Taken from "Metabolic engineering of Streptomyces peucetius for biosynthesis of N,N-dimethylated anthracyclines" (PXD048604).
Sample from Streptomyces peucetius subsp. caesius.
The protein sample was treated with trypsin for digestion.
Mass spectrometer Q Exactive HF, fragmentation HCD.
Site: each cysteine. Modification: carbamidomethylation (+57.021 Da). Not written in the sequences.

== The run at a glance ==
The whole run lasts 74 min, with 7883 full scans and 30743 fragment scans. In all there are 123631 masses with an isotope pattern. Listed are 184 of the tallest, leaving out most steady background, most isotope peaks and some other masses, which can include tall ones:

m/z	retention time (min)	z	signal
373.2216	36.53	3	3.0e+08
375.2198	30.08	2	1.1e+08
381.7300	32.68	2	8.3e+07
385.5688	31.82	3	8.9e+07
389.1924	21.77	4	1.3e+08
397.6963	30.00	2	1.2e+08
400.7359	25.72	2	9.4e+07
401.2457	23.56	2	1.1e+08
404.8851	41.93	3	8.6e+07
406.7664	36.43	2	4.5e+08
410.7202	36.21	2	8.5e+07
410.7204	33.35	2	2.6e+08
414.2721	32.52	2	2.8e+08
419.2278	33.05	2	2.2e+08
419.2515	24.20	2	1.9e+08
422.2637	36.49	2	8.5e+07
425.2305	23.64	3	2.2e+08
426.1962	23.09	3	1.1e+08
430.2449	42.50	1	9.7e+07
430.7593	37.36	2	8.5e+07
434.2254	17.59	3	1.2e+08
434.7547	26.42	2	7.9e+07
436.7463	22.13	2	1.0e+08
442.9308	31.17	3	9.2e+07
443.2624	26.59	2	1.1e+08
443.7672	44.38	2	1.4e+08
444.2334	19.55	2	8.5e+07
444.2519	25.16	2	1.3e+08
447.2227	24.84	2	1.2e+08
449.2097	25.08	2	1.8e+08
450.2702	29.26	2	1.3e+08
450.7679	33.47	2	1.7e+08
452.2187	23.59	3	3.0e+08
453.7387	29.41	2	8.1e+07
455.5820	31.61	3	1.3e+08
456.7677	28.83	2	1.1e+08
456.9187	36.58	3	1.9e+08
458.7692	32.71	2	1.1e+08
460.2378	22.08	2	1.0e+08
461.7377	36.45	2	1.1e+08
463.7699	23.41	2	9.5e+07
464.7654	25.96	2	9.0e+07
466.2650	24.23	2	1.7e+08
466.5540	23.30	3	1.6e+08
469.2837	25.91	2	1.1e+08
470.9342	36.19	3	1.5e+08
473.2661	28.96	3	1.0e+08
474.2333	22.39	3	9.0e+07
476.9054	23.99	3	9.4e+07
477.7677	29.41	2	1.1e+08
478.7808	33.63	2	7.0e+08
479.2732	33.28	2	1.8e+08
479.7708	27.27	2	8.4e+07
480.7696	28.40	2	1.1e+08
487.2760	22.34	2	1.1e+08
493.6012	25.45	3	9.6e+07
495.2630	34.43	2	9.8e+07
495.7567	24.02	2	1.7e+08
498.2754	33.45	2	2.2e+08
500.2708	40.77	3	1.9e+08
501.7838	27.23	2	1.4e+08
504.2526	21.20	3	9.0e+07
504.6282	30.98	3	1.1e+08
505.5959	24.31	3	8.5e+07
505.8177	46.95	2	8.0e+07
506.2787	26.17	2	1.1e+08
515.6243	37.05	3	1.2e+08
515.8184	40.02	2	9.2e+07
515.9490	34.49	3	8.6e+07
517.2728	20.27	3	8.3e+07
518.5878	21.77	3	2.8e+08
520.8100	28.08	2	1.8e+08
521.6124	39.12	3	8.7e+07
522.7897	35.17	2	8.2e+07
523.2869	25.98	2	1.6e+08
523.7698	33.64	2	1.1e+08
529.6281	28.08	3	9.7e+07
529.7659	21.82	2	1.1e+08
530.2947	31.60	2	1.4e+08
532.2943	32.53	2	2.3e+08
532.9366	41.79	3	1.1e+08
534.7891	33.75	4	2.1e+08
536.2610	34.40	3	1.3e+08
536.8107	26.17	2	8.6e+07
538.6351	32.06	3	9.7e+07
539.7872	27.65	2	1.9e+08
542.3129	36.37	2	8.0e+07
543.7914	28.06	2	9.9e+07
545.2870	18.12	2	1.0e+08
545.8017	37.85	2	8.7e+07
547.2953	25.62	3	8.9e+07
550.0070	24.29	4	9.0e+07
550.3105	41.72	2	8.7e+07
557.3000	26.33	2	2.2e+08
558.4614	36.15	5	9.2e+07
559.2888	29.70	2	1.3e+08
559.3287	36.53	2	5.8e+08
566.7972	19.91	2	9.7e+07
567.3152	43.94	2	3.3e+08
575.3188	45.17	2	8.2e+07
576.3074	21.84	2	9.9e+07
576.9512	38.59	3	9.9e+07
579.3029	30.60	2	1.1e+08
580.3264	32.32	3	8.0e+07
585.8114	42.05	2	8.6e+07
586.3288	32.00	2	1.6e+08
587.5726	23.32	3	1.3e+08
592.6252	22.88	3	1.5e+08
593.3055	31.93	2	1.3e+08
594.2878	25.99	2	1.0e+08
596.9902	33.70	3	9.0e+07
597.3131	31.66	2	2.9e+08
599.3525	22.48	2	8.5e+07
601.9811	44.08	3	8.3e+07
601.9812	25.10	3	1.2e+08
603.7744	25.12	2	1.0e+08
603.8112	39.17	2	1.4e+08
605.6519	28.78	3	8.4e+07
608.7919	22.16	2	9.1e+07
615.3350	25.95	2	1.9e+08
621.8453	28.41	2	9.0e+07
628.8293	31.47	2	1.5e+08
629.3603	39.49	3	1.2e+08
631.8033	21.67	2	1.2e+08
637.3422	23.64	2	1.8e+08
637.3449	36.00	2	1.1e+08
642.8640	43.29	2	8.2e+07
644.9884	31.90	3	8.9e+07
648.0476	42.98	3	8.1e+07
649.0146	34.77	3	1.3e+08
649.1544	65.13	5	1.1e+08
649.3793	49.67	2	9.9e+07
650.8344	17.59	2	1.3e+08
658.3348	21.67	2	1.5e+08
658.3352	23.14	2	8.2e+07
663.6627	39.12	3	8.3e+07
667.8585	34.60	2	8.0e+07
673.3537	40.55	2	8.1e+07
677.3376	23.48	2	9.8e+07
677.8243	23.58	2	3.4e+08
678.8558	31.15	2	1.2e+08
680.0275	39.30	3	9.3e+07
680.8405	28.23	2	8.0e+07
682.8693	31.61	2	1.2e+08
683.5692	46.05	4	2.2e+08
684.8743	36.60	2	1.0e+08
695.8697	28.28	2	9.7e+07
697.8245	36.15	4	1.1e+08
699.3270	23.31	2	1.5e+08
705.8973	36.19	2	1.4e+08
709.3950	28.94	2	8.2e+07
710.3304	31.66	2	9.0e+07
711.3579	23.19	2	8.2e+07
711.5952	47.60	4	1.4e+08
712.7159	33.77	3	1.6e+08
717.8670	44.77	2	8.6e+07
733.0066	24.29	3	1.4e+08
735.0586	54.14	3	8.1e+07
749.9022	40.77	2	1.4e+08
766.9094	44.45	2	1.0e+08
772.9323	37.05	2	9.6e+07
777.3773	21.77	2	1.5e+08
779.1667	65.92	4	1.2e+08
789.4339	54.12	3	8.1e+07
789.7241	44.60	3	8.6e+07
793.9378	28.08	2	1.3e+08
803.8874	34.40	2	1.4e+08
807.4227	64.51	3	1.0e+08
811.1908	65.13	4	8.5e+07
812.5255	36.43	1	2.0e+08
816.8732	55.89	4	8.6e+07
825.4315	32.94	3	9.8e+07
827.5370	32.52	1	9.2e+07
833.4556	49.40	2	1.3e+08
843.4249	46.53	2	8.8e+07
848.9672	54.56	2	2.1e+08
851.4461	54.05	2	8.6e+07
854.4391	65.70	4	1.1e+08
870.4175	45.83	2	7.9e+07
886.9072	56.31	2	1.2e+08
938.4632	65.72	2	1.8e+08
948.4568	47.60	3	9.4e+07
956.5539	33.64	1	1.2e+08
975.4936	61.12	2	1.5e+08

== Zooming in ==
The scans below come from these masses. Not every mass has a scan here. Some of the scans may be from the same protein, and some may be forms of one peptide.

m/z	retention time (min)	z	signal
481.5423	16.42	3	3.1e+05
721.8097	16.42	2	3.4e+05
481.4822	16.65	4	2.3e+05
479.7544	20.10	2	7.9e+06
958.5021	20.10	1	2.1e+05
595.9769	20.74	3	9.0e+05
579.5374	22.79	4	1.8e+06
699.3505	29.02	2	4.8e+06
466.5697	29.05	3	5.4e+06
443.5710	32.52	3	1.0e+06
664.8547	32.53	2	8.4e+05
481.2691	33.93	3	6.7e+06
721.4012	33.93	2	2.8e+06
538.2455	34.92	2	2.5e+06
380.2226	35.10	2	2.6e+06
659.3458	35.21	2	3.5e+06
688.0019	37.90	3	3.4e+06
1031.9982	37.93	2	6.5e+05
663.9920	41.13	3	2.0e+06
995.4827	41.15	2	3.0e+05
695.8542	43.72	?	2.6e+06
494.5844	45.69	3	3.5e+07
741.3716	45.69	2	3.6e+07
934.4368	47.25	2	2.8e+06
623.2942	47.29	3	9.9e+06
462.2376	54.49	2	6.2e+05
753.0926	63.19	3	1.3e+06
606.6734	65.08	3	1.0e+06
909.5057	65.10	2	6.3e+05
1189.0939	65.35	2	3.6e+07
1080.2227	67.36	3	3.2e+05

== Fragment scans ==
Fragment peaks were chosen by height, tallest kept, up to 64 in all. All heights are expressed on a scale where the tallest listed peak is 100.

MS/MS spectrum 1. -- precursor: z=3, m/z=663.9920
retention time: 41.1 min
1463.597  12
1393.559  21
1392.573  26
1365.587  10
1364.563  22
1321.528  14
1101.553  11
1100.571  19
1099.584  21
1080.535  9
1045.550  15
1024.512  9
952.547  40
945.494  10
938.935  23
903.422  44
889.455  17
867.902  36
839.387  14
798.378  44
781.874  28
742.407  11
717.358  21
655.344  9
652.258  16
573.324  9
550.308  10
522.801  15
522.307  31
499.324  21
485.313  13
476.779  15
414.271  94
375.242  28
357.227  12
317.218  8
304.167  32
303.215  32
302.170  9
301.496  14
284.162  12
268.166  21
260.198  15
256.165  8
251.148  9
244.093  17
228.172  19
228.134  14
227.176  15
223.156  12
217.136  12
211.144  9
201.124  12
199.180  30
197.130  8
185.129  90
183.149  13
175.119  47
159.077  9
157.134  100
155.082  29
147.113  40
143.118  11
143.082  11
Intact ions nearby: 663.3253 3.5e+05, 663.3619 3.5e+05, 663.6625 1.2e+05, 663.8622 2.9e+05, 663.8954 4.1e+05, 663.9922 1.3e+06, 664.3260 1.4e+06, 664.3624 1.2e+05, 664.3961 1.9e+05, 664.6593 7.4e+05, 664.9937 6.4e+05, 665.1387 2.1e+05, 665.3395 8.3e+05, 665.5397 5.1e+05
Identified fragments: 147.113 is y_1, 260.198 is y_2, 317.218 is y_3, 414.271 is y_4, 485.313 is y_5, 889.455 is y_8, 1045.550 is y_9, 717.358 is y_12++, 781.874 is y_13++, 839.387 is y_14++, 867.902 is y_15++, 903.422 is y_16++, 938.935 is y_17++, 185.129 is b_2, 256.165 is b_3, 157.134 is a_2, 228.172 is a_3, 143.082 is int AA, 155.082 is int PG, 244.093 is int AGD, 268.166 is int PGL
Putative peptide: IAAGDECEVRPFCAPGLK [secure, 99%]
Looks chimeric with: VKFPINEPAIAK/2 at m/z 663.90, with 375.242 is b_3, 499.324 is y_5, 742.407 is y_7, 952.547 is y_9

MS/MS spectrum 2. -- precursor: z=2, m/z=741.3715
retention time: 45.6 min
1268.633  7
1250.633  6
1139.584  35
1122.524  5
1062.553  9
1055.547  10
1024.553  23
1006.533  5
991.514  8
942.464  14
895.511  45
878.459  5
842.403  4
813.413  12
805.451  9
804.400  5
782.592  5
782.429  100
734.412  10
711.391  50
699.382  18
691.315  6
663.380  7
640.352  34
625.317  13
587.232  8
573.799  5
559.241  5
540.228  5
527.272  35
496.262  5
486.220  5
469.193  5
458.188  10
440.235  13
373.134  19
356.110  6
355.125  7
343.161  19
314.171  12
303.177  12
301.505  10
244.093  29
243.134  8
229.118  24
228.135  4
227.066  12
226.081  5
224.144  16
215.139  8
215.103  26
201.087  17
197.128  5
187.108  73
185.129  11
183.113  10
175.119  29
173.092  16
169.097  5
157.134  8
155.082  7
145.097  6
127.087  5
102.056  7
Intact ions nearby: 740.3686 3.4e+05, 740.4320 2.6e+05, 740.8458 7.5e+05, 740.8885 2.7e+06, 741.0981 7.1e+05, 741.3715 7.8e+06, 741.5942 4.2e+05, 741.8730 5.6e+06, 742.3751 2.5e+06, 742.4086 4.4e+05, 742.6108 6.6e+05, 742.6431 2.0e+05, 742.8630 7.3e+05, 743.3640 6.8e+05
Identified fragments: 175.119 is y_1, 303.177 is y_2, 440.235 is y_3, 527.272 is y_4, 640.352 is y_5, 711.391 is y_6, 782.429 is y_7, 895.511 is y_8, 1024.553 is y_9, 1139.584 is y_10, 215.103 is b_2, 343.161 is b_3, 458.188 is b_4, 587.232 is b_5, 625.317 is y_11-H2O++, 187.108 is a_2, 559.241 is a_5, 157.134 is int IA-CO, 185.129 is int IA, 215.139 is int EI-CO, 228.135 is int VQ, 243.134 is int EI, 244.093 is int QD, 314.171 is int EIA, 355.125 is int QDE-H2O, 373.134 is int QDE, 486.220 is int QDEI, 102.056 is Imm-E
Putative peptide: DVQDEIAALSHQR [secure, 99%]

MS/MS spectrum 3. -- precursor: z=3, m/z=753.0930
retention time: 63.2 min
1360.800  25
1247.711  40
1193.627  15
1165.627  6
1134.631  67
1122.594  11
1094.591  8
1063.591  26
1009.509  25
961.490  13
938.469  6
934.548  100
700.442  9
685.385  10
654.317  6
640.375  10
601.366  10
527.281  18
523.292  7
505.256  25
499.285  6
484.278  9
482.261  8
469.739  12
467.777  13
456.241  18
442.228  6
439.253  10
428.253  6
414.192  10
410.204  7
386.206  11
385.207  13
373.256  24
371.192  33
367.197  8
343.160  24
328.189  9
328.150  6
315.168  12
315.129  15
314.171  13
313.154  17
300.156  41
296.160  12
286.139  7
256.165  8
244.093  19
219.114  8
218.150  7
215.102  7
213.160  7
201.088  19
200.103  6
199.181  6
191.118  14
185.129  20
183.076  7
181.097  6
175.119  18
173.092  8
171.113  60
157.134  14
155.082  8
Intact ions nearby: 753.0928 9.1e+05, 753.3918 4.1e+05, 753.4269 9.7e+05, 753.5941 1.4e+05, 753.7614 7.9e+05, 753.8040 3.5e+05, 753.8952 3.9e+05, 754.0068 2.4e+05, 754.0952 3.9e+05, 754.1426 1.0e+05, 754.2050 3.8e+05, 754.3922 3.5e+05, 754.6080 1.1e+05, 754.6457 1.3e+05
Identified fragments: 175.119 is y_1, 373.256 is y_3, 601.366 is y_5, 700.442 is y_6, 934.548 is y_8, 467.777 is y_8++, 1063.591 is y_9, 1134.631 is y_10, 1247.711 is y_11, 1360.800 is y_12, 171.113 is b_2, 300.156 is b_3, 371.192 is b_4, 484.278 is b_5, 523.292 is y_9-H2O++, 157.134 is int AL-CO, 173.092 is int EA-CO, 183.076 is int EA-H2O, 185.129 is int AL, 200.103 is int AGA, 201.088 is int EA, 213.160 is int VL, 215.102 is int DV, 244.093 is int GAD, 256.165 is int ALA, 286.139 is int ADV, 296.160 is int EAL-H2O, 314.171 is int EAL, 315.129 is int AGAD, 328.189 is int DVL, 343.160 is int GADV, 385.207 is int EALA
Putative peptide: AVEALAGADVLIAEPHVLDVVR [secure, 99%]

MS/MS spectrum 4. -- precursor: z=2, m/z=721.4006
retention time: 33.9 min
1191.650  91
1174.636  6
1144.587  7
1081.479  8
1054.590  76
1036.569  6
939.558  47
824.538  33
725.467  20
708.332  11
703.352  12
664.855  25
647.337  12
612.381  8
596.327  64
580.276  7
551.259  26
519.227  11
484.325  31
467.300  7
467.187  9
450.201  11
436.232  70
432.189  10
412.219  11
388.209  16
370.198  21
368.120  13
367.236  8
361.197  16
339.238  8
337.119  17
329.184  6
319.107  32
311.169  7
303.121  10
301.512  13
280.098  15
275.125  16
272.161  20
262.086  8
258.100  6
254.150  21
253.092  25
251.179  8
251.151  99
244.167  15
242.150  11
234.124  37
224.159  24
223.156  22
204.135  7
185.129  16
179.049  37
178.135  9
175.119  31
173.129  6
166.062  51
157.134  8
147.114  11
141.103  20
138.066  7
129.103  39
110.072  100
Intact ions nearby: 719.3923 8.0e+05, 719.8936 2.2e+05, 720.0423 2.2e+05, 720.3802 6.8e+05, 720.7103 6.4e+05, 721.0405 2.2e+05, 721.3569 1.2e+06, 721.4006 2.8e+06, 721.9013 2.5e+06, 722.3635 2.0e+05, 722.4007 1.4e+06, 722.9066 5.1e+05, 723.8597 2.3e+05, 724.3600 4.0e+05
Identified fragments: 175.119 is y_1, 484.325 is y_4, 612.381 is y_5, 725.467 is y_6, 824.538 is y_7, 939.558 is y_8, 1054.590 is y_9, 1191.650 is y_10, 596.327 is y_10++, 664.855 is y_11++, 251.151 is b_2, 388.209 is b_3, 467.300 is y_4-NH3, 1036.569 is y_9-H2O, 370.198 is b_3-H2O, 223.156 is a_2, 242.150 is int LQ, 253.092 is int HD, 275.125 is int HH, 368.120 is int HDD, 467.187 is int HDDV, 110.072 is Imm-H
Putative peptide: IHHDDVLQPVLR [secure, 99%]

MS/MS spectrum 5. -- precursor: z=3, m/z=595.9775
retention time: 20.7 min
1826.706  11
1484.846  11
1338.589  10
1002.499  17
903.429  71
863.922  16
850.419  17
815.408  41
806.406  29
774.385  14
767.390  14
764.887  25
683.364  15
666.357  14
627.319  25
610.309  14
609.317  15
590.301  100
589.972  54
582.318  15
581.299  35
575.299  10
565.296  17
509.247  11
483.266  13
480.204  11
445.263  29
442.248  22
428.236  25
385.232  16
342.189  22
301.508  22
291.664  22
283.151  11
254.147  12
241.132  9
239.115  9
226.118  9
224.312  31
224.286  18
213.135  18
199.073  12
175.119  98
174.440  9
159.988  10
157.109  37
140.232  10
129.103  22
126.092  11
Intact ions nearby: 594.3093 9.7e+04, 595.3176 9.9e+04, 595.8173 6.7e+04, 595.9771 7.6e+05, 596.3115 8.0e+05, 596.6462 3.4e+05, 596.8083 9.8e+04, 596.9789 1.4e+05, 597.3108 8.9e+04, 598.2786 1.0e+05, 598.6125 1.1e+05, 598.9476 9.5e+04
Identified fragments: 175.119 is y_1, 445.263 is y_4, 582.318 is y_5, 291.664 is y_5++, 683.364 is y_6, 342.189 is y_6++, 442.248 is y_8++, 764.887 is y_14++, 815.408 is y_15++, 483.266 is b_4, 627.319 is b_6, 774.385 is b_7, 903.429 is b_8, 1002.499 is b_9, 806.406 is b_15++, 157.109 is y_1-H2O, 428.236 is y_4-NH3, 565.296 is y_5-NH3, 283.151 is y_5-NH3++, 767.390 is y_7-NH3, 241.132 is b_2-NH3, 609.317 is b_6-H2O, 589.972 is p-H2O+++, 590.301 is p-NH3+++, 226.118 is int PQ, 239.115 is int TH
Putative peptide: RTPQGSFEVTTHGGRR [secure, 99%]

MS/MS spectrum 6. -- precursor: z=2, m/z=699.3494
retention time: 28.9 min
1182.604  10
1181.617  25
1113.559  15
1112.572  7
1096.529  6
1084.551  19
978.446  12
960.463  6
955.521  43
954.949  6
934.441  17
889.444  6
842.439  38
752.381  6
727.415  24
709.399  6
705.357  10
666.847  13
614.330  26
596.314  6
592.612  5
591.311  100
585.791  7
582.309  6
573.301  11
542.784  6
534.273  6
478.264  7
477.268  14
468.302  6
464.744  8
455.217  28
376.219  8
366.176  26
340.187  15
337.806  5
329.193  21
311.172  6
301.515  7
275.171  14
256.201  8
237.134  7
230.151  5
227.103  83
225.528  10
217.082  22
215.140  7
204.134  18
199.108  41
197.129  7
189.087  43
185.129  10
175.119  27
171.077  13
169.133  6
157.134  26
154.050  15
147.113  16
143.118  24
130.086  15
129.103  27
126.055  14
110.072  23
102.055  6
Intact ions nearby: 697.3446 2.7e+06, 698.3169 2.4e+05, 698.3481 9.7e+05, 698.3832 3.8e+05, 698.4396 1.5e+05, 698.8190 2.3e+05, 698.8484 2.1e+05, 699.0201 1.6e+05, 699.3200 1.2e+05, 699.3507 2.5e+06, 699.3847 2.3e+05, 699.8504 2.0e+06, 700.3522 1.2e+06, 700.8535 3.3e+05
Identified fragments: 147.113 is y_1, 204.134 is y_2, 275.171 is y_3, 376.219 is y_4, 477.268 is y_5, 614.330 is y_6, 727.415 is y_7, 842.439 is y_8, 955.521 is y_9, 478.264 is y_9++, 542.784 is y_10++, 1181.617 is y_11, 591.311 is y_11++, 217.082 is b_2, 129.103 is y_1-H2O, 130.086 is y_1-NH3, 596.314 is y_6-H2O, 709.399 is y_7-H2O, 534.273 is y_10-NH3++, 582.309 is y_11-H2O++, 189.087 is a_2, 199.108 is int EP-CO, 227.103 is int EP, 340.187 is int PEI, 366.176 is int DIH, 455.217 is int PEID, 705.357 is int PEIDIH, 102.055 is Imm-E, 110.072 is Imm-H
Putative peptide: SEPEIDIHTTAGK [secure, 99%]

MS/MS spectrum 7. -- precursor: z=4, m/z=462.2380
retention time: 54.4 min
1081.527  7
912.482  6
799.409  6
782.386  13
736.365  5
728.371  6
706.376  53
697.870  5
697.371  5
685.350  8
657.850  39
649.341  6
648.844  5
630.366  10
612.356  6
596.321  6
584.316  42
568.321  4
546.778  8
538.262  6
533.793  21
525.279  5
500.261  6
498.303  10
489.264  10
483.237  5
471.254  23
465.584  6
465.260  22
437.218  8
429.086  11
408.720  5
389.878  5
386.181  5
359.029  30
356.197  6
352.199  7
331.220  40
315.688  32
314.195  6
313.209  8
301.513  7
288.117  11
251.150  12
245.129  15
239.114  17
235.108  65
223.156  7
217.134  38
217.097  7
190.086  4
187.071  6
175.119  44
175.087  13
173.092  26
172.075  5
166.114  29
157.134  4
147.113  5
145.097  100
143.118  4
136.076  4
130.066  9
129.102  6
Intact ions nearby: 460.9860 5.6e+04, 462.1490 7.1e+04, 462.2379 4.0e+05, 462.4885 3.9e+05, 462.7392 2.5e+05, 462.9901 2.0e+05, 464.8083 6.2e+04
Identified fragments: no ion series assigned
Putative peptide: unidentified

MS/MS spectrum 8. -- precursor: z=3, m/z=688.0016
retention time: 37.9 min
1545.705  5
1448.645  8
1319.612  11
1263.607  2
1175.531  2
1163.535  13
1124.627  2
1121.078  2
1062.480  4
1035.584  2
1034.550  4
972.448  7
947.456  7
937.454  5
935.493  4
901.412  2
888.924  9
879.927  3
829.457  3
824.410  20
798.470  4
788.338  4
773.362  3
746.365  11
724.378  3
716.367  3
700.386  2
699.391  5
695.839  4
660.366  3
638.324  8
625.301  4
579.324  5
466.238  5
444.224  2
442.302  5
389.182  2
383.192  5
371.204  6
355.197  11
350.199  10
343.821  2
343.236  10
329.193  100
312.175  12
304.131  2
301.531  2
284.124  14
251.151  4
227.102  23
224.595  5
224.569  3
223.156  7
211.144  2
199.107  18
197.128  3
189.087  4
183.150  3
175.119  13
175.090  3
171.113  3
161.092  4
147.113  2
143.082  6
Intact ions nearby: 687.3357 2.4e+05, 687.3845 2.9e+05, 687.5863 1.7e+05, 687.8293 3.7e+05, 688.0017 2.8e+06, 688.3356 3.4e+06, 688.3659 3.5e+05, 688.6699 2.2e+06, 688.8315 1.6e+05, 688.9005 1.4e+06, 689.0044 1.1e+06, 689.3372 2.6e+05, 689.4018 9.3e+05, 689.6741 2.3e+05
Identified fragments: 175.119 is y_1, 329.193 is y_3, 444.224 is y_4, 699.391 is y_6, 350.199 is y_6++, 638.324 is y_11++, 695.839 is y_12++, 746.365 is y_13++, 824.410 is y_15++, 888.924 is y_16++, 937.454 is y_17++, 189.087 is b_2, 879.927 is y_16-H2O++, 161.092 is a_2, 171.113 is int TP-CO, 199.107 is int TP, 227.102 is int PE, 284.124 is int PEG, 371.204 is int DVR, 383.192 is int PEGV
Putative peptide: STPEGVTDYVQADVRDPGR [secure, 99%]
Looks chimeric with: IASGHLLGADVPVK/2 at m/z 688.90, with 147.113 is y_1, 343.236 is y_3, 442.302 is y_4, 466.238 is b_5, 579.324 is b_6, 798.470 is y_8, 935.493 is b_10

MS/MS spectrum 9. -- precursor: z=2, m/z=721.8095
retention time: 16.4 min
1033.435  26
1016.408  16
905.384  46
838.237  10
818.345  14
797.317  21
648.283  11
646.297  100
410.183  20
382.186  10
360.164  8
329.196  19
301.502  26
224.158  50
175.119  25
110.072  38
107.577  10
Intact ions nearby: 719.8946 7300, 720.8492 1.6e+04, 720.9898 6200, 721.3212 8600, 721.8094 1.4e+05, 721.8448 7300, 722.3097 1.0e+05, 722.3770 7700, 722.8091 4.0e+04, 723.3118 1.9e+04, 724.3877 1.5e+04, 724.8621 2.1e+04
Identified fragments: 175.119 is y_1, 646.297 is y_5, 818.345 is y_7, 905.384 is y_8, 1033.435 is y_9, 797.317 is b_8, 1016.408 is y_9-NH3, 110.072 is Imm-H
Putative peptide: NTGHQSGDPVCDR [probable, 90%]

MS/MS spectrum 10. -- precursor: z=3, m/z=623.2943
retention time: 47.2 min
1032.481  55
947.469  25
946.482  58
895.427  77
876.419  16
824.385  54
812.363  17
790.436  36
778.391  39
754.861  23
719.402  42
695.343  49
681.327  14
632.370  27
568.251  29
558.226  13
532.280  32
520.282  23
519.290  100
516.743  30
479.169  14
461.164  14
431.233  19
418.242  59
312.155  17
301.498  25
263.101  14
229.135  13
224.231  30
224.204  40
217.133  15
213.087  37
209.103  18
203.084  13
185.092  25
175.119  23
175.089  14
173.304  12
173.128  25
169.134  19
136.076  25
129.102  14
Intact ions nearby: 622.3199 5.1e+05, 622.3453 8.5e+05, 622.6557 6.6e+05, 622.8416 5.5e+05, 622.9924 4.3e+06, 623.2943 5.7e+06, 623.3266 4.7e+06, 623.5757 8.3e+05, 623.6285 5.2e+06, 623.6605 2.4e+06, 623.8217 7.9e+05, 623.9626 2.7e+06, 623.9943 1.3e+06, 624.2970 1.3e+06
Identified fragments: 431.233 is y_4, 532.280 is y_5, 695.343 is y_6, 824.385 is y_7, 895.427 is y_8, 1032.481 is y_9, 516.743 is y_9++, 681.327 is y_12++, 754.861 is y_13++, 812.363 is y_14++, 217.133 is a_2, 136.076 is Imm-Y
Putative peptide: FPDFDTIHAEYTGQRA [secure, 99%]
Looks chimeric with: AMVEHPIPAMASITGSVR/3 at m/z 622.99, with 175.119 is y_1, 203.084 is b_2, 568.251 is b_5, 632.370 is y_6, 719.402 is y_7, 778.391 is b_7, 790.436 is y_8, 946.482 is b_9

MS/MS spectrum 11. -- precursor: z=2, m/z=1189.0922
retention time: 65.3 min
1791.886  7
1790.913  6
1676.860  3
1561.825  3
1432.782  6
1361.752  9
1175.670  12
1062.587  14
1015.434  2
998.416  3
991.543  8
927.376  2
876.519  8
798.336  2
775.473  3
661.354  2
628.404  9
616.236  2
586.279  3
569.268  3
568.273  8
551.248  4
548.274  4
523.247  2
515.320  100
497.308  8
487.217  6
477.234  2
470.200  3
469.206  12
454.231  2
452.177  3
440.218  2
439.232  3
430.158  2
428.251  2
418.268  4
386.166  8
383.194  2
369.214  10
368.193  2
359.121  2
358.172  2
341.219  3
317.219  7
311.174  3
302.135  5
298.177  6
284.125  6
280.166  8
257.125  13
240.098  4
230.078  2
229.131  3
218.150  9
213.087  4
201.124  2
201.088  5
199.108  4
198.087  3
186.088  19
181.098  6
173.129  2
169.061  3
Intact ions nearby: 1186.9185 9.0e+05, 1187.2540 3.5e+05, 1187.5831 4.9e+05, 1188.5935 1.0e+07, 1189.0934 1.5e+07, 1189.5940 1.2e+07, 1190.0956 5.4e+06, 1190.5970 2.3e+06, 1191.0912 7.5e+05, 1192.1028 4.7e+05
Identified fragments: no ion series assigned
Putative peptide: none found

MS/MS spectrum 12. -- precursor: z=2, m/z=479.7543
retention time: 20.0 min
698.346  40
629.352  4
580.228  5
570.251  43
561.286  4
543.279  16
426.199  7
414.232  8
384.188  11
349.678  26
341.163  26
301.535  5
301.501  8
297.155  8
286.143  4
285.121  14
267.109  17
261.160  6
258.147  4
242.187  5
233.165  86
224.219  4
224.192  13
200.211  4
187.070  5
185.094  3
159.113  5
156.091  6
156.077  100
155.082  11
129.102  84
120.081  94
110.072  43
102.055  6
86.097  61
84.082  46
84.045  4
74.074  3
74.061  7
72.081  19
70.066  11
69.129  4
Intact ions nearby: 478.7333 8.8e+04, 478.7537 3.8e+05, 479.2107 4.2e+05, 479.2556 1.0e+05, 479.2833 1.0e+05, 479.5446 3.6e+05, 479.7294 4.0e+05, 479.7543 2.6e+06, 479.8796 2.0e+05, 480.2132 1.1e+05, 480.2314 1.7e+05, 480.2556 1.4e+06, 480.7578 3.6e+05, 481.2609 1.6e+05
Identified fragments: 156.077 is y_1, 285.121 is y_2, 384.188 is y_3, 570.251 is y_5, 698.346 is y_6, 349.678 is y_6++, 261.160 is b_2, 267.109 is y_2-H2O, 341.163 is y_6-NH3++, 233.165 is a_2, 187.070 is int GE, 242.187 is int IK, 286.143 is int GEV, 414.232 is int KGEV, 72.081 is Imm-V, 84.045 is Imm-E-H2O, 84.082 is Imm-K-NH3, 86.097 is Imm-L/I, 102.055 is Imm-E, 110.072 is Imm-H, 120.081 is Imm-F
Putative peptide: FIKGEVEH [secure, 99%]

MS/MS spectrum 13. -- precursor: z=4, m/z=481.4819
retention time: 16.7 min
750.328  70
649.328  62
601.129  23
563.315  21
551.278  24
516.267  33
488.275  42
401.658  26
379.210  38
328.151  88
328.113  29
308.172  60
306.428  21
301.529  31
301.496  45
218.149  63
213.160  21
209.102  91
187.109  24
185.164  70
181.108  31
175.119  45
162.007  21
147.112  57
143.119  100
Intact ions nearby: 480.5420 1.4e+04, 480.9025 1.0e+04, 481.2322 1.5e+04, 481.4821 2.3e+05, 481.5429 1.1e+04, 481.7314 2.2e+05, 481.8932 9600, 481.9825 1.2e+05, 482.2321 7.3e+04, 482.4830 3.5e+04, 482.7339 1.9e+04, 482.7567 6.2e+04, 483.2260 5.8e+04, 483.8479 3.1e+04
Identified fragments: no ion series assigned
Putative peptide: no peptide assigned

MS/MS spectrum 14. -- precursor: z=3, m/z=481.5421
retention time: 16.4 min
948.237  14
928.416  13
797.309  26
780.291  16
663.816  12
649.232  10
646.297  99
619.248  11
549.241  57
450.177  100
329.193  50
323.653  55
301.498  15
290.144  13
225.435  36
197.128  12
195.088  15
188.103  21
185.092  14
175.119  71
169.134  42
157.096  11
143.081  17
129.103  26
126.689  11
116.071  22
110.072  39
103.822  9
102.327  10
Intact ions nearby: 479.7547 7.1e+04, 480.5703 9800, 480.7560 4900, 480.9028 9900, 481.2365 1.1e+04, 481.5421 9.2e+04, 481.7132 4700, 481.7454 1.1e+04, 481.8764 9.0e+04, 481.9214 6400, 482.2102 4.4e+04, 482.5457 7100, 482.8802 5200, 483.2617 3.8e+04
The same neutral mass as scan 9, in a different charge state and at about the same time. Recurring here: that scan's b_8, y_1 and y_5.
Identified fragments: 175.119 is y_1, 290.144 is y_2, 450.177 is y_3, 549.241 is y_4, 646.297 is y_5, 323.653 is y_5++, 797.309 is b_8, 780.291 is b_8-NH3, 188.103 is a_2, 169.134 is int PV-CO, 195.088 is int GH, 197.128 is int PV, 110.072 is Imm-H
Putative peptide: NTGHQSGDPVCDR [probable, 90%]

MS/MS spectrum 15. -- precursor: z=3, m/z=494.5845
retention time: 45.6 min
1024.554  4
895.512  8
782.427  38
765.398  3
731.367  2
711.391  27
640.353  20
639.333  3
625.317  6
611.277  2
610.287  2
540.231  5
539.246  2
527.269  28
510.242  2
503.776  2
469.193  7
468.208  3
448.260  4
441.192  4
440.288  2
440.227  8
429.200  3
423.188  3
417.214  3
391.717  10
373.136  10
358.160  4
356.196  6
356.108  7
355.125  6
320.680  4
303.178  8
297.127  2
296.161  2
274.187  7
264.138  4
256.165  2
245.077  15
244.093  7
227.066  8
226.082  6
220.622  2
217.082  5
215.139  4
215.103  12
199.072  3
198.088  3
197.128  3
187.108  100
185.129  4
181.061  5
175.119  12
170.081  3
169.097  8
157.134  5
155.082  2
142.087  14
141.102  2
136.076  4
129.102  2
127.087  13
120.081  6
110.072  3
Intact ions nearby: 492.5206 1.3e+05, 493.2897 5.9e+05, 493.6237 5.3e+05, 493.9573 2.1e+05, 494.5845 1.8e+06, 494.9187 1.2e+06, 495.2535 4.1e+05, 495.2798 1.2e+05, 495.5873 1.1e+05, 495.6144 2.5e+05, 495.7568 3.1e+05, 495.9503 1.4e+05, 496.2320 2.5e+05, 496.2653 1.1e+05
Same neutral mass as scan 2, at another charge and at about the same time. Recurring here: that scan's y_1, y_2, y_4, y_5, y_6, y_7, y_8 and y_9.
Identified fragments: 175.119 is y_1, 303.178 is y_2, 220.622 is y_3++, 527.269 is y_4, 264.138 is y_4++, 640.353 is y_5, 320.680 is y_5++, 711.391 is y_6, 356.196 is y_6++, 782.427 is y_7, 391.717 is y_7++, 895.512 is y_8, 448.260 is y_8++, 1024.554 is y_9, 215.103 is b_2, 510.242 is y_4-NH3, 765.398 is y_7-NH3, 503.776 is y_9-H2O++, 625.317 is y_11-H2O++, 187.108 is a_2, 157.134 is int IA-CO, 185.129 is int IA, 217.082 is int DE-CO, 227.066 is int DE-H2O, 244.093 is int QD, 245.077 is int DE, 256.165 is int IAA, 355.125 is int QDE-H2O, 358.160 is int DEI, 373.136 is int QDE, 429.200 is int DEIA, 110.072 is Imm-H
Putative peptide: DVQDEIAALSHQR [secure, 99%]

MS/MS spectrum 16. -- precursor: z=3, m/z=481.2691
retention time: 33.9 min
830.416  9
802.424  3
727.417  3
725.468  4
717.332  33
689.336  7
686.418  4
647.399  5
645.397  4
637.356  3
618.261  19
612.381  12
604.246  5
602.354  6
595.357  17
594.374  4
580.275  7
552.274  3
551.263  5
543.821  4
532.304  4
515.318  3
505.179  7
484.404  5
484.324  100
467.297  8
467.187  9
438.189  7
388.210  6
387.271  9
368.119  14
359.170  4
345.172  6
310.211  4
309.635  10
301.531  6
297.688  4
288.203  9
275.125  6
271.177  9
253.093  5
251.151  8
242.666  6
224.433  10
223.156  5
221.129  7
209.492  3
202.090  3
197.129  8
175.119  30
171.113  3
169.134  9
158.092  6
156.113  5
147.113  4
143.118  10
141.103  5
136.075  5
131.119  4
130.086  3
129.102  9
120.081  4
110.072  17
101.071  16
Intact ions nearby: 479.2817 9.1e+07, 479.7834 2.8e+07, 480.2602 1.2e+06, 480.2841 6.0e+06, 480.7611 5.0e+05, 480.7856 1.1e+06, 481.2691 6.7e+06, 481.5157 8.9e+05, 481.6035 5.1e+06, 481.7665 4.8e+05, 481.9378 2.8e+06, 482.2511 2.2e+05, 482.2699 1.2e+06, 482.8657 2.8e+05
The same neutral mass as scan 4, in a different charge state and at about the same time. The peaks in common include scan 4's b_2, b_3, y_1, y_4, y_5 and y_6.
Identified fragments: 175.119 is y_1, 288.203 is y_2, 387.271 is y_3, 484.324 is y_4, 242.666 is y_4++, 612.381 is y_5, 725.468 is y_6, 251.151 is b_2, 388.210 is b_3, 618.261 is b_5, 309.635 is b_5++, 717.332 is b_6, 359.170 is b_6++, 830.416 is b_7, 158.092 is y_1-NH3, 271.177 is y_2-NH3, 467.297 is y_4-NH3, 595.357 is y_5-NH3, 223.156 is a_2, 689.336 is a_6, 802.424 is a_7, 169.134 is int PV-CO, 197.129 is int PV, 253.093 is int HD, 275.125 is int HH, 310.211 is int PVL, 368.119 is int HDD, 467.187 is int HDDV, 505.179 is int HHDD, 101.071 is Imm-Q, 110.072 is Imm-H
Putative peptide: IHHDDVLQPVLR [secure, 99%]

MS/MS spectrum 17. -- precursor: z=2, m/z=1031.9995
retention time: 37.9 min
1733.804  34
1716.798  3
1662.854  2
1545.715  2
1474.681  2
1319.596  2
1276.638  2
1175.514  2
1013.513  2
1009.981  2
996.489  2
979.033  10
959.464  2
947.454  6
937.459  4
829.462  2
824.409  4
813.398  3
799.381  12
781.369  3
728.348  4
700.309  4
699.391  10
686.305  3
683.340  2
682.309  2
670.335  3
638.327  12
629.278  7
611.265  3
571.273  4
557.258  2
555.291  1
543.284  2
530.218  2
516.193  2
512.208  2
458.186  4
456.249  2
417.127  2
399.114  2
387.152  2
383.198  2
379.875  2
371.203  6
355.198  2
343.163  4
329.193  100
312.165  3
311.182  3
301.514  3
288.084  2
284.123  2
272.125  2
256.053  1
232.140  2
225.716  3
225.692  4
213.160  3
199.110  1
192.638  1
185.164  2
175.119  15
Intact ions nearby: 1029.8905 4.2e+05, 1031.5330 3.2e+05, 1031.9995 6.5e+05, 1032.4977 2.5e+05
Identified fragments: 175.119 is y_1, 232.140 is y_2, 329.193 is y_3, 699.391 is y_6, 1013.513 is y_9, 638.327 is y_11++, 824.409 is y_15++, 937.459 is y_17++, 571.273 is b_6, 1733.804 is b_16, 311.182 is y_3-H2O, 312.165 is y_3-NH3, 996.489 is y_9-NH3, 1474.681 is y_13-NH3, 199.110 is int TP, 284.123 is int PEG, 371.203 is int DVR
Putative peptide: STPEGVTDYVQADVRDPGR at M+1 [secure, 99%]

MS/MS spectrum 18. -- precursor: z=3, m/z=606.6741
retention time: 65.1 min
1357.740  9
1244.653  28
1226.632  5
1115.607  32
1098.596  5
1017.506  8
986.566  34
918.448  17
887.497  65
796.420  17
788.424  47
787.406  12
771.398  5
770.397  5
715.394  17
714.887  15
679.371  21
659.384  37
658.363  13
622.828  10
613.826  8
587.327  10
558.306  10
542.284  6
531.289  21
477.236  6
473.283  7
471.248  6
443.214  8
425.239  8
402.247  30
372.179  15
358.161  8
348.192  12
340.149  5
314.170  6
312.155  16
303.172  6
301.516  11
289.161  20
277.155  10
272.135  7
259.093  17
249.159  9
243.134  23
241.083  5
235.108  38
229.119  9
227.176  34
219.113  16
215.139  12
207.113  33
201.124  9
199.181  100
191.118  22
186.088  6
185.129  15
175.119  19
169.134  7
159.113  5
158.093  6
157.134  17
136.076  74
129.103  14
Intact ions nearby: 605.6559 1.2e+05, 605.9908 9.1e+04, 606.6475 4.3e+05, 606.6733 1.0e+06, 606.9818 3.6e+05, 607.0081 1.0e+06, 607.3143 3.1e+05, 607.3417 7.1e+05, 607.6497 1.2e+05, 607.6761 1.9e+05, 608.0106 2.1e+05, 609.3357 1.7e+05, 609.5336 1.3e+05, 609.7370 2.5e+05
Identified fragments: 175.119 is y_1, 289.161 is y_2, 402.247 is y_3, 531.289 is y_4, 659.384 is y_5, 788.424 is y_6, 887.497 is y_7, 986.566 is y_8, 1115.607 is y_9, 558.306 is y_9++, 1244.653 is y_10, 622.828 is y_10++, 1357.740 is y_11, 679.371 is y_11++, 714.887 is y_12++, 796.420 is y_13++, 227.176 is b_2, 158.093 is y_1-NH3, 272.135 is y_2-NH3, 771.398 is y_6-NH3, 1226.632 is y_10-H2O, 613.826 is y_10-H2O++, 199.181 is a_2, 157.134 is int AL-CO, 185.129 is int AL, 201.124 is int EV-CO, 207.113 is int YA-CO, 215.139 is int LE-CO, 229.119 is int EV, 235.108 is int YA, 241.083 is int EE-H2O, 243.134 is int LE, 249.159 is int LY-CO, 259.093 is int EE, 277.155 is int LY, 314.170 is int ALE, 340.149 is int EEV-H2O, 348.192 is int LYA, 358.161 is int EEV, 372.179 is int LEE, 443.214 is int ALEE, 471.248 is int LEEV, 477.236 is int YALE, 136.076 is Imm-Y, 715.394 is y_12++ 13C
Putative peptide: LLYALEEVVEKELNR [secure, 99%]

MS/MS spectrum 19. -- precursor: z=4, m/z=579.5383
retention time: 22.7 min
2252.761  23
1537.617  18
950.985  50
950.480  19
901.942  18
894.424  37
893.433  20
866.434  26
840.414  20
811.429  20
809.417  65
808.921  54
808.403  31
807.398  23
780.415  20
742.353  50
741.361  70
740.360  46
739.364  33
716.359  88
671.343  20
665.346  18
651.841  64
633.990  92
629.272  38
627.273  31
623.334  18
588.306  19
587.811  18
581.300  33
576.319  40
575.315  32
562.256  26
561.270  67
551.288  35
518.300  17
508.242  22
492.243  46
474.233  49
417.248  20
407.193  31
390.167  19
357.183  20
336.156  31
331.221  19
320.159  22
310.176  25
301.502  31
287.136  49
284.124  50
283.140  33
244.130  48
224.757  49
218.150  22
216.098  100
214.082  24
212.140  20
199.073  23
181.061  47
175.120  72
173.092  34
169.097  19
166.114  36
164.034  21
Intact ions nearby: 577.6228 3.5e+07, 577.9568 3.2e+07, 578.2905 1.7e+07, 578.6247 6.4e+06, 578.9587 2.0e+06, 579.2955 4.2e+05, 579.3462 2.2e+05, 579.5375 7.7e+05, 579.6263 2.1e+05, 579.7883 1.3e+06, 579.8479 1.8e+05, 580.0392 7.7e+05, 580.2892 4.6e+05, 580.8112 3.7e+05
Identified fragments: 175.120 is y_1, 331.221 is y_2, 166.114 is y_2++, 587.811 is y_11++, 623.334 is y_12++, 651.841 is y_13++, 716.359 is y_14++, 780.415 is y_15++, 808.921 is y_16++, 866.434 is y_17++, 901.942 is y_18++, 950.480 is y_19++, 633.990 is y_19+++, 216.098 is b_2, 287.136 is b_3, 811.429 is y_7-NH3, 893.433 is y_18-NH3++, 199.073 is b_2-NH3, 562.256 is b_12-H2O++, 284.124 is int PAD, 809.417 is y_16++ 13C
Putative peptide: SQAEPADGKEGASASTPSLAERR [secure, 99%]

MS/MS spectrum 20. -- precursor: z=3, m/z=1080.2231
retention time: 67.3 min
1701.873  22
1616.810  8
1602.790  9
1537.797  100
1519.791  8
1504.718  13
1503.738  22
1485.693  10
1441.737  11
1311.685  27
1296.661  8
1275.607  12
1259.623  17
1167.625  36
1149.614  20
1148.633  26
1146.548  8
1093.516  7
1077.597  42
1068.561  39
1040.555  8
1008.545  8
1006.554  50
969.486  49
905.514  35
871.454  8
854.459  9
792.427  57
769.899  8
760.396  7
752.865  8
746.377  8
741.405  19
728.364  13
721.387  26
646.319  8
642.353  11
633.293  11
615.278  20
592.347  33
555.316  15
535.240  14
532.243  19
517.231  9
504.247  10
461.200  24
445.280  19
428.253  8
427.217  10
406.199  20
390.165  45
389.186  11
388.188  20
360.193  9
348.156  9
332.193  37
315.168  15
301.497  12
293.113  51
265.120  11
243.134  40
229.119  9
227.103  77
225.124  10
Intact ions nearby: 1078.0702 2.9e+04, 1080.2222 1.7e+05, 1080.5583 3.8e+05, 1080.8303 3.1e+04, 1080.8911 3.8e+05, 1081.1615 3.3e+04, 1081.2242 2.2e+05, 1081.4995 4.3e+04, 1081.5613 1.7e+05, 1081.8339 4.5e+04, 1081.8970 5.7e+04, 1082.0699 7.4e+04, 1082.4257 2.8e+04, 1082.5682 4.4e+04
Identified fragments: 332.193 is y_3, 445.280 is y_4, 592.347 is y_5, 721.387 is y_6, 792.427 is y_7, 905.514 is y_8, 1006.554 is y_9, 1077.597 is y_10, 1148.633 is y_11, 1311.685 is y_12, 1537.797 is y_14, 243.134 is b_2, 406.199 is b_3, 535.240 is b_4, 1146.548 is b_10, 1275.607 is b_11, 1503.738 is b_13, 1602.790 is b_14, 1701.873 is b_15, 1259.623 is b_23++, 315.168 is y_3-NH3, 428.253 is y_4-NH3, 1519.791 is y_14-H2O, 760.396 is y_14-H2O++, 225.124 is b_2-H2O, 388.188 is b_3-H2O, 517.231 is b_4-H2O, 1485.693 is b_13-H2O, 227.103 is int EP, 229.119 is int ID, 265.120 is int YE-CO, 293.113 is int YE, 348.156 is int AEF, 390.165 is int YEP, 427.217 is int EPSL, 504.247 is int EFLN, 532.243 is int PEYAA, 555.316 is int PSLEK, 633.293 is int PEYAAT
Putative peptide: ELYEPSLEKGEIDVVPEYAATLAEFLNAK [secure, 99%]

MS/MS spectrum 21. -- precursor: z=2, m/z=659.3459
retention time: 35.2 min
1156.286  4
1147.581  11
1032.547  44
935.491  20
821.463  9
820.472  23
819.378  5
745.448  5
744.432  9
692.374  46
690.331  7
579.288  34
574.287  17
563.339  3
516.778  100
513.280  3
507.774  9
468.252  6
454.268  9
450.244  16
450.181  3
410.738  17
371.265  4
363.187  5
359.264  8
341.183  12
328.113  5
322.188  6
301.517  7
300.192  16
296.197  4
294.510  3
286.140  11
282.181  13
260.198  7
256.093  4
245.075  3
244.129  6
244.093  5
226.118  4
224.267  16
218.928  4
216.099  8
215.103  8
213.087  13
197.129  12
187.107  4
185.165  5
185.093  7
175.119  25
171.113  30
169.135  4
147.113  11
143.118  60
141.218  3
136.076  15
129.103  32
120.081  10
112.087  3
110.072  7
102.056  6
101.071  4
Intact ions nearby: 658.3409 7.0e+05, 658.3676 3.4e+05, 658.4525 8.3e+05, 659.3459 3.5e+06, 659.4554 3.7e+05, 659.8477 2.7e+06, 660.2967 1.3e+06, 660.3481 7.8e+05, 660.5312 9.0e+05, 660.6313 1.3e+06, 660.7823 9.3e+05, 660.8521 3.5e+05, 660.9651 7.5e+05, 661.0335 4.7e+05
Identified fragments: 175.119 is y_1, 322.188 is y_2, 450.244 is y_3, 579.288 is y_4, 692.374 is y_5, 820.472 is y_6, 410.738 is y_6++, 935.491 is y_7, 468.252 is y_7++, 1032.547 is y_8, 516.778 is y_8++, 1147.581 is y_9, 574.287 is y_9++, 171.113 is b_2, 286.140 is b_3, 507.774 is y_8-H2O++, 143.118 is a_2, 185.093 is int DP-CO, 187.107 is int VD-CO, 213.087 is int DP, 215.103 is int VD, 244.129 is int DK, 328.113 is int DPD, 341.183 is int PDK, 454.268 is int PDKL, 101.071 is Imm-Q, 102.056 is Imm-E, 112.087 is Imm-R-NH3, 120.081 is Imm-F
Putative peptide: AVDPDKLEQFR [secure, 99%]

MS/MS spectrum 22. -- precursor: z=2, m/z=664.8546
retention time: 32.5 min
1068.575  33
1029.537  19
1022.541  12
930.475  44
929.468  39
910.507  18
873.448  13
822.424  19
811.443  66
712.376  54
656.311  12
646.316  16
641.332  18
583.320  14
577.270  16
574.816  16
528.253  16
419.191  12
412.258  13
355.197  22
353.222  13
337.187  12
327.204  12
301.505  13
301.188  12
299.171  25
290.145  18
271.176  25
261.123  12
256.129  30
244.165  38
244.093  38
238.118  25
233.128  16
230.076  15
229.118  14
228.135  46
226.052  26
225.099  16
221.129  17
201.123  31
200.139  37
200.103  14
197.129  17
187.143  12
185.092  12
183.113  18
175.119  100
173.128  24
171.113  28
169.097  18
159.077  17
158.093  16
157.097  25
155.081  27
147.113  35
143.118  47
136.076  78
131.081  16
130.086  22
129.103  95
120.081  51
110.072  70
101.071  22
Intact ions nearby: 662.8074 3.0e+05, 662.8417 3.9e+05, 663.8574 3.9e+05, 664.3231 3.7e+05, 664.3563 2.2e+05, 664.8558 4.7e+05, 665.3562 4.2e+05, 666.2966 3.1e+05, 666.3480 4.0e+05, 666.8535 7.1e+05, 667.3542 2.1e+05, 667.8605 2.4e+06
Identified fragments: 175.119 is y_1, 290.145 is y_2, 528.253 is y_4, 641.332 is y_5, 712.376 is y_6, 811.443 is y_7, 910.507 is y_8, 1068.575 is y_10, 583.320 is y_11++, 261.123 is b_2, 419.191 is b_4, 158.093 is y_1-NH3, 233.128 is a_2, 238.118 is int PGT-H2O, 256.129 is int PGT, 355.197 is int PGTV, 110.072 is Imm-H, 136.076 is Imm-Y
Putative peptide: YPGTVVAITHDR [secure, 99%]

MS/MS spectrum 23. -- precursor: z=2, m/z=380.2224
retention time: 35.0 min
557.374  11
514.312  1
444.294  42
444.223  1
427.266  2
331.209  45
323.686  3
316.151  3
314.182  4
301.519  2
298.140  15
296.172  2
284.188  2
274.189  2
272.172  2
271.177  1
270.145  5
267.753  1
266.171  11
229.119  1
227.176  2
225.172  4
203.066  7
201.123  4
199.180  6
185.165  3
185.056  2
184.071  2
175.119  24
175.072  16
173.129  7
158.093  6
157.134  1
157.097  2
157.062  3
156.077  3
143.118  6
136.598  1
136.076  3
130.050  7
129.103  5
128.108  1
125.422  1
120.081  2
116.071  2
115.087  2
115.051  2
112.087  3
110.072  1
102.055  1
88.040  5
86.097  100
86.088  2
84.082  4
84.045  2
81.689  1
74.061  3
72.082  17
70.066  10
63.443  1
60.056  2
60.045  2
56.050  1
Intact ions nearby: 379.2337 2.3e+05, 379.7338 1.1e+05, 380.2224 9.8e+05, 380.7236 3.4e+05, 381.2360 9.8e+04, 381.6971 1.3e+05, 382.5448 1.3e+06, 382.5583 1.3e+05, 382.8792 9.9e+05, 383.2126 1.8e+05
Identified fragments: 175.119 is y_1, 274.189 is y_2, 331.209 is y_3, 444.294 is y_4, 557.374 is y_5, 203.066 is b_2, 316.151 is b_3, 158.093 is y_1-NH3, 314.182 is y_3-NH3, 427.266 is y_4-NH3, 185.056 is b_2-H2O, 298.140 is b_3-H2O, 88.040 is a_1, 175.072 is a_2, 129.103 is int GV-CO, 157.097 is int GV, 173.129 is int SL-CO, 199.180 is int LL-CO, 201.123 is int SL, 227.176 is int LL, 60.045 is Imm-S, 72.082 is Imm-V, 86.097 is Imm-L/I, 112.087 is Imm-R-NH3
Putative peptide: DSLLGVR [secure, 99%]

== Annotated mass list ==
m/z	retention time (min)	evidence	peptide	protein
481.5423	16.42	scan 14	NTGHQSGDPVCDR	Acyl-ACP desaturase (A0ABY6III7)
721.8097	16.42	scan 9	NTGHQSGDPVCDR	Acyl-ACP desaturase (A0ABY6III7)
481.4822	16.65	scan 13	unassigned	-
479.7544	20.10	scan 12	FIKGEVEH	-
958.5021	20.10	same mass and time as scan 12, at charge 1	FIKGEVEH	-
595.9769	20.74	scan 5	RTPQGSFEVTTHGGRR	-
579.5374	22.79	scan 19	SQAEPADGKEGASASTPSLAERR	-
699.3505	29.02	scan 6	SEPEIDIHTTAGK	-
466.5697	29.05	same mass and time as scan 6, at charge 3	SEPEIDIHTTAGK	-
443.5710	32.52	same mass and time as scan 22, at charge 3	YPGTVVAITHDR	-
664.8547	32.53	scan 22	YPGTVVAITHDR	-
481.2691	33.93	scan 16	IHHDDVLQPVLR	Acyl-ACP desaturase (A0ABY6III7)
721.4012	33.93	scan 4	IHHDDVLQPVLR	Acyl-ACP desaturase (A0ABY6III7)
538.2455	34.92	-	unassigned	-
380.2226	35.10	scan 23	DSLLGVR	-
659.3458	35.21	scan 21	AVDPDKLEQFR	Acyl-ACP desaturase (A0ABY6III7)
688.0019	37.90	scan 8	STPEGVTDYVQADVRDPGR	-
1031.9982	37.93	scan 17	STPEGVTDYVQADVRDPGR at M+1	-
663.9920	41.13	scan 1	IAAGDECEVRPFCAPGLK	ABC transporter substrate-binding protein (A0ABY6IBM7)
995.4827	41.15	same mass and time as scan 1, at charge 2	IAAGDECEVRPFCAPGLK	ABC transporter substrate-binding protein (A0ABY6IBM7)
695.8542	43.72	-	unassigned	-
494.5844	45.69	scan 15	DVQDEIAALSHQR	-
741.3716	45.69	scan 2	DVQDEIAALSHQR	-
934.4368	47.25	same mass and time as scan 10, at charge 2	FPDFDTIHAEYTGQRA	-
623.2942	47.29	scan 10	FPDFDTIHAEYTGQRA	-
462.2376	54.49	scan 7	unassigned	-
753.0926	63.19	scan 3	AVEALAGADVLIAEPHVLDVVR	-
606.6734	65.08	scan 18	LLYALEEVVEKELNR	Acyl-ACP desaturase (A0ABY6III7)
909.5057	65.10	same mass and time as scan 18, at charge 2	LLYALEEVVEKELNR	Acyl-ACP desaturase (A0ABY6III7)
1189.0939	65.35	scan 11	unassigned	-
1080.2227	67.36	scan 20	ELYEPSLEKGEIDVVPEYAATLAEFLNAK	ABC transporter substrate-binding protein (A0ABY6IBM7)

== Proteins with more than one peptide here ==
- Scans 1 and 20: 2 peptides of ABC transporter substrate-binding protein (OGH68_20480, A0ABY6IBM7). These scans cover residues 85-113 and 187-204 of its 325 residues.
- Scans 4, 9, 14, 16, 18 and 21: 4 peptides of Acyl-ACP desaturase (OGH68_32470, A0ABY6III7). These scans cover residues 19-33, 134-144, 180-192 and 261-272 of its 325 residues.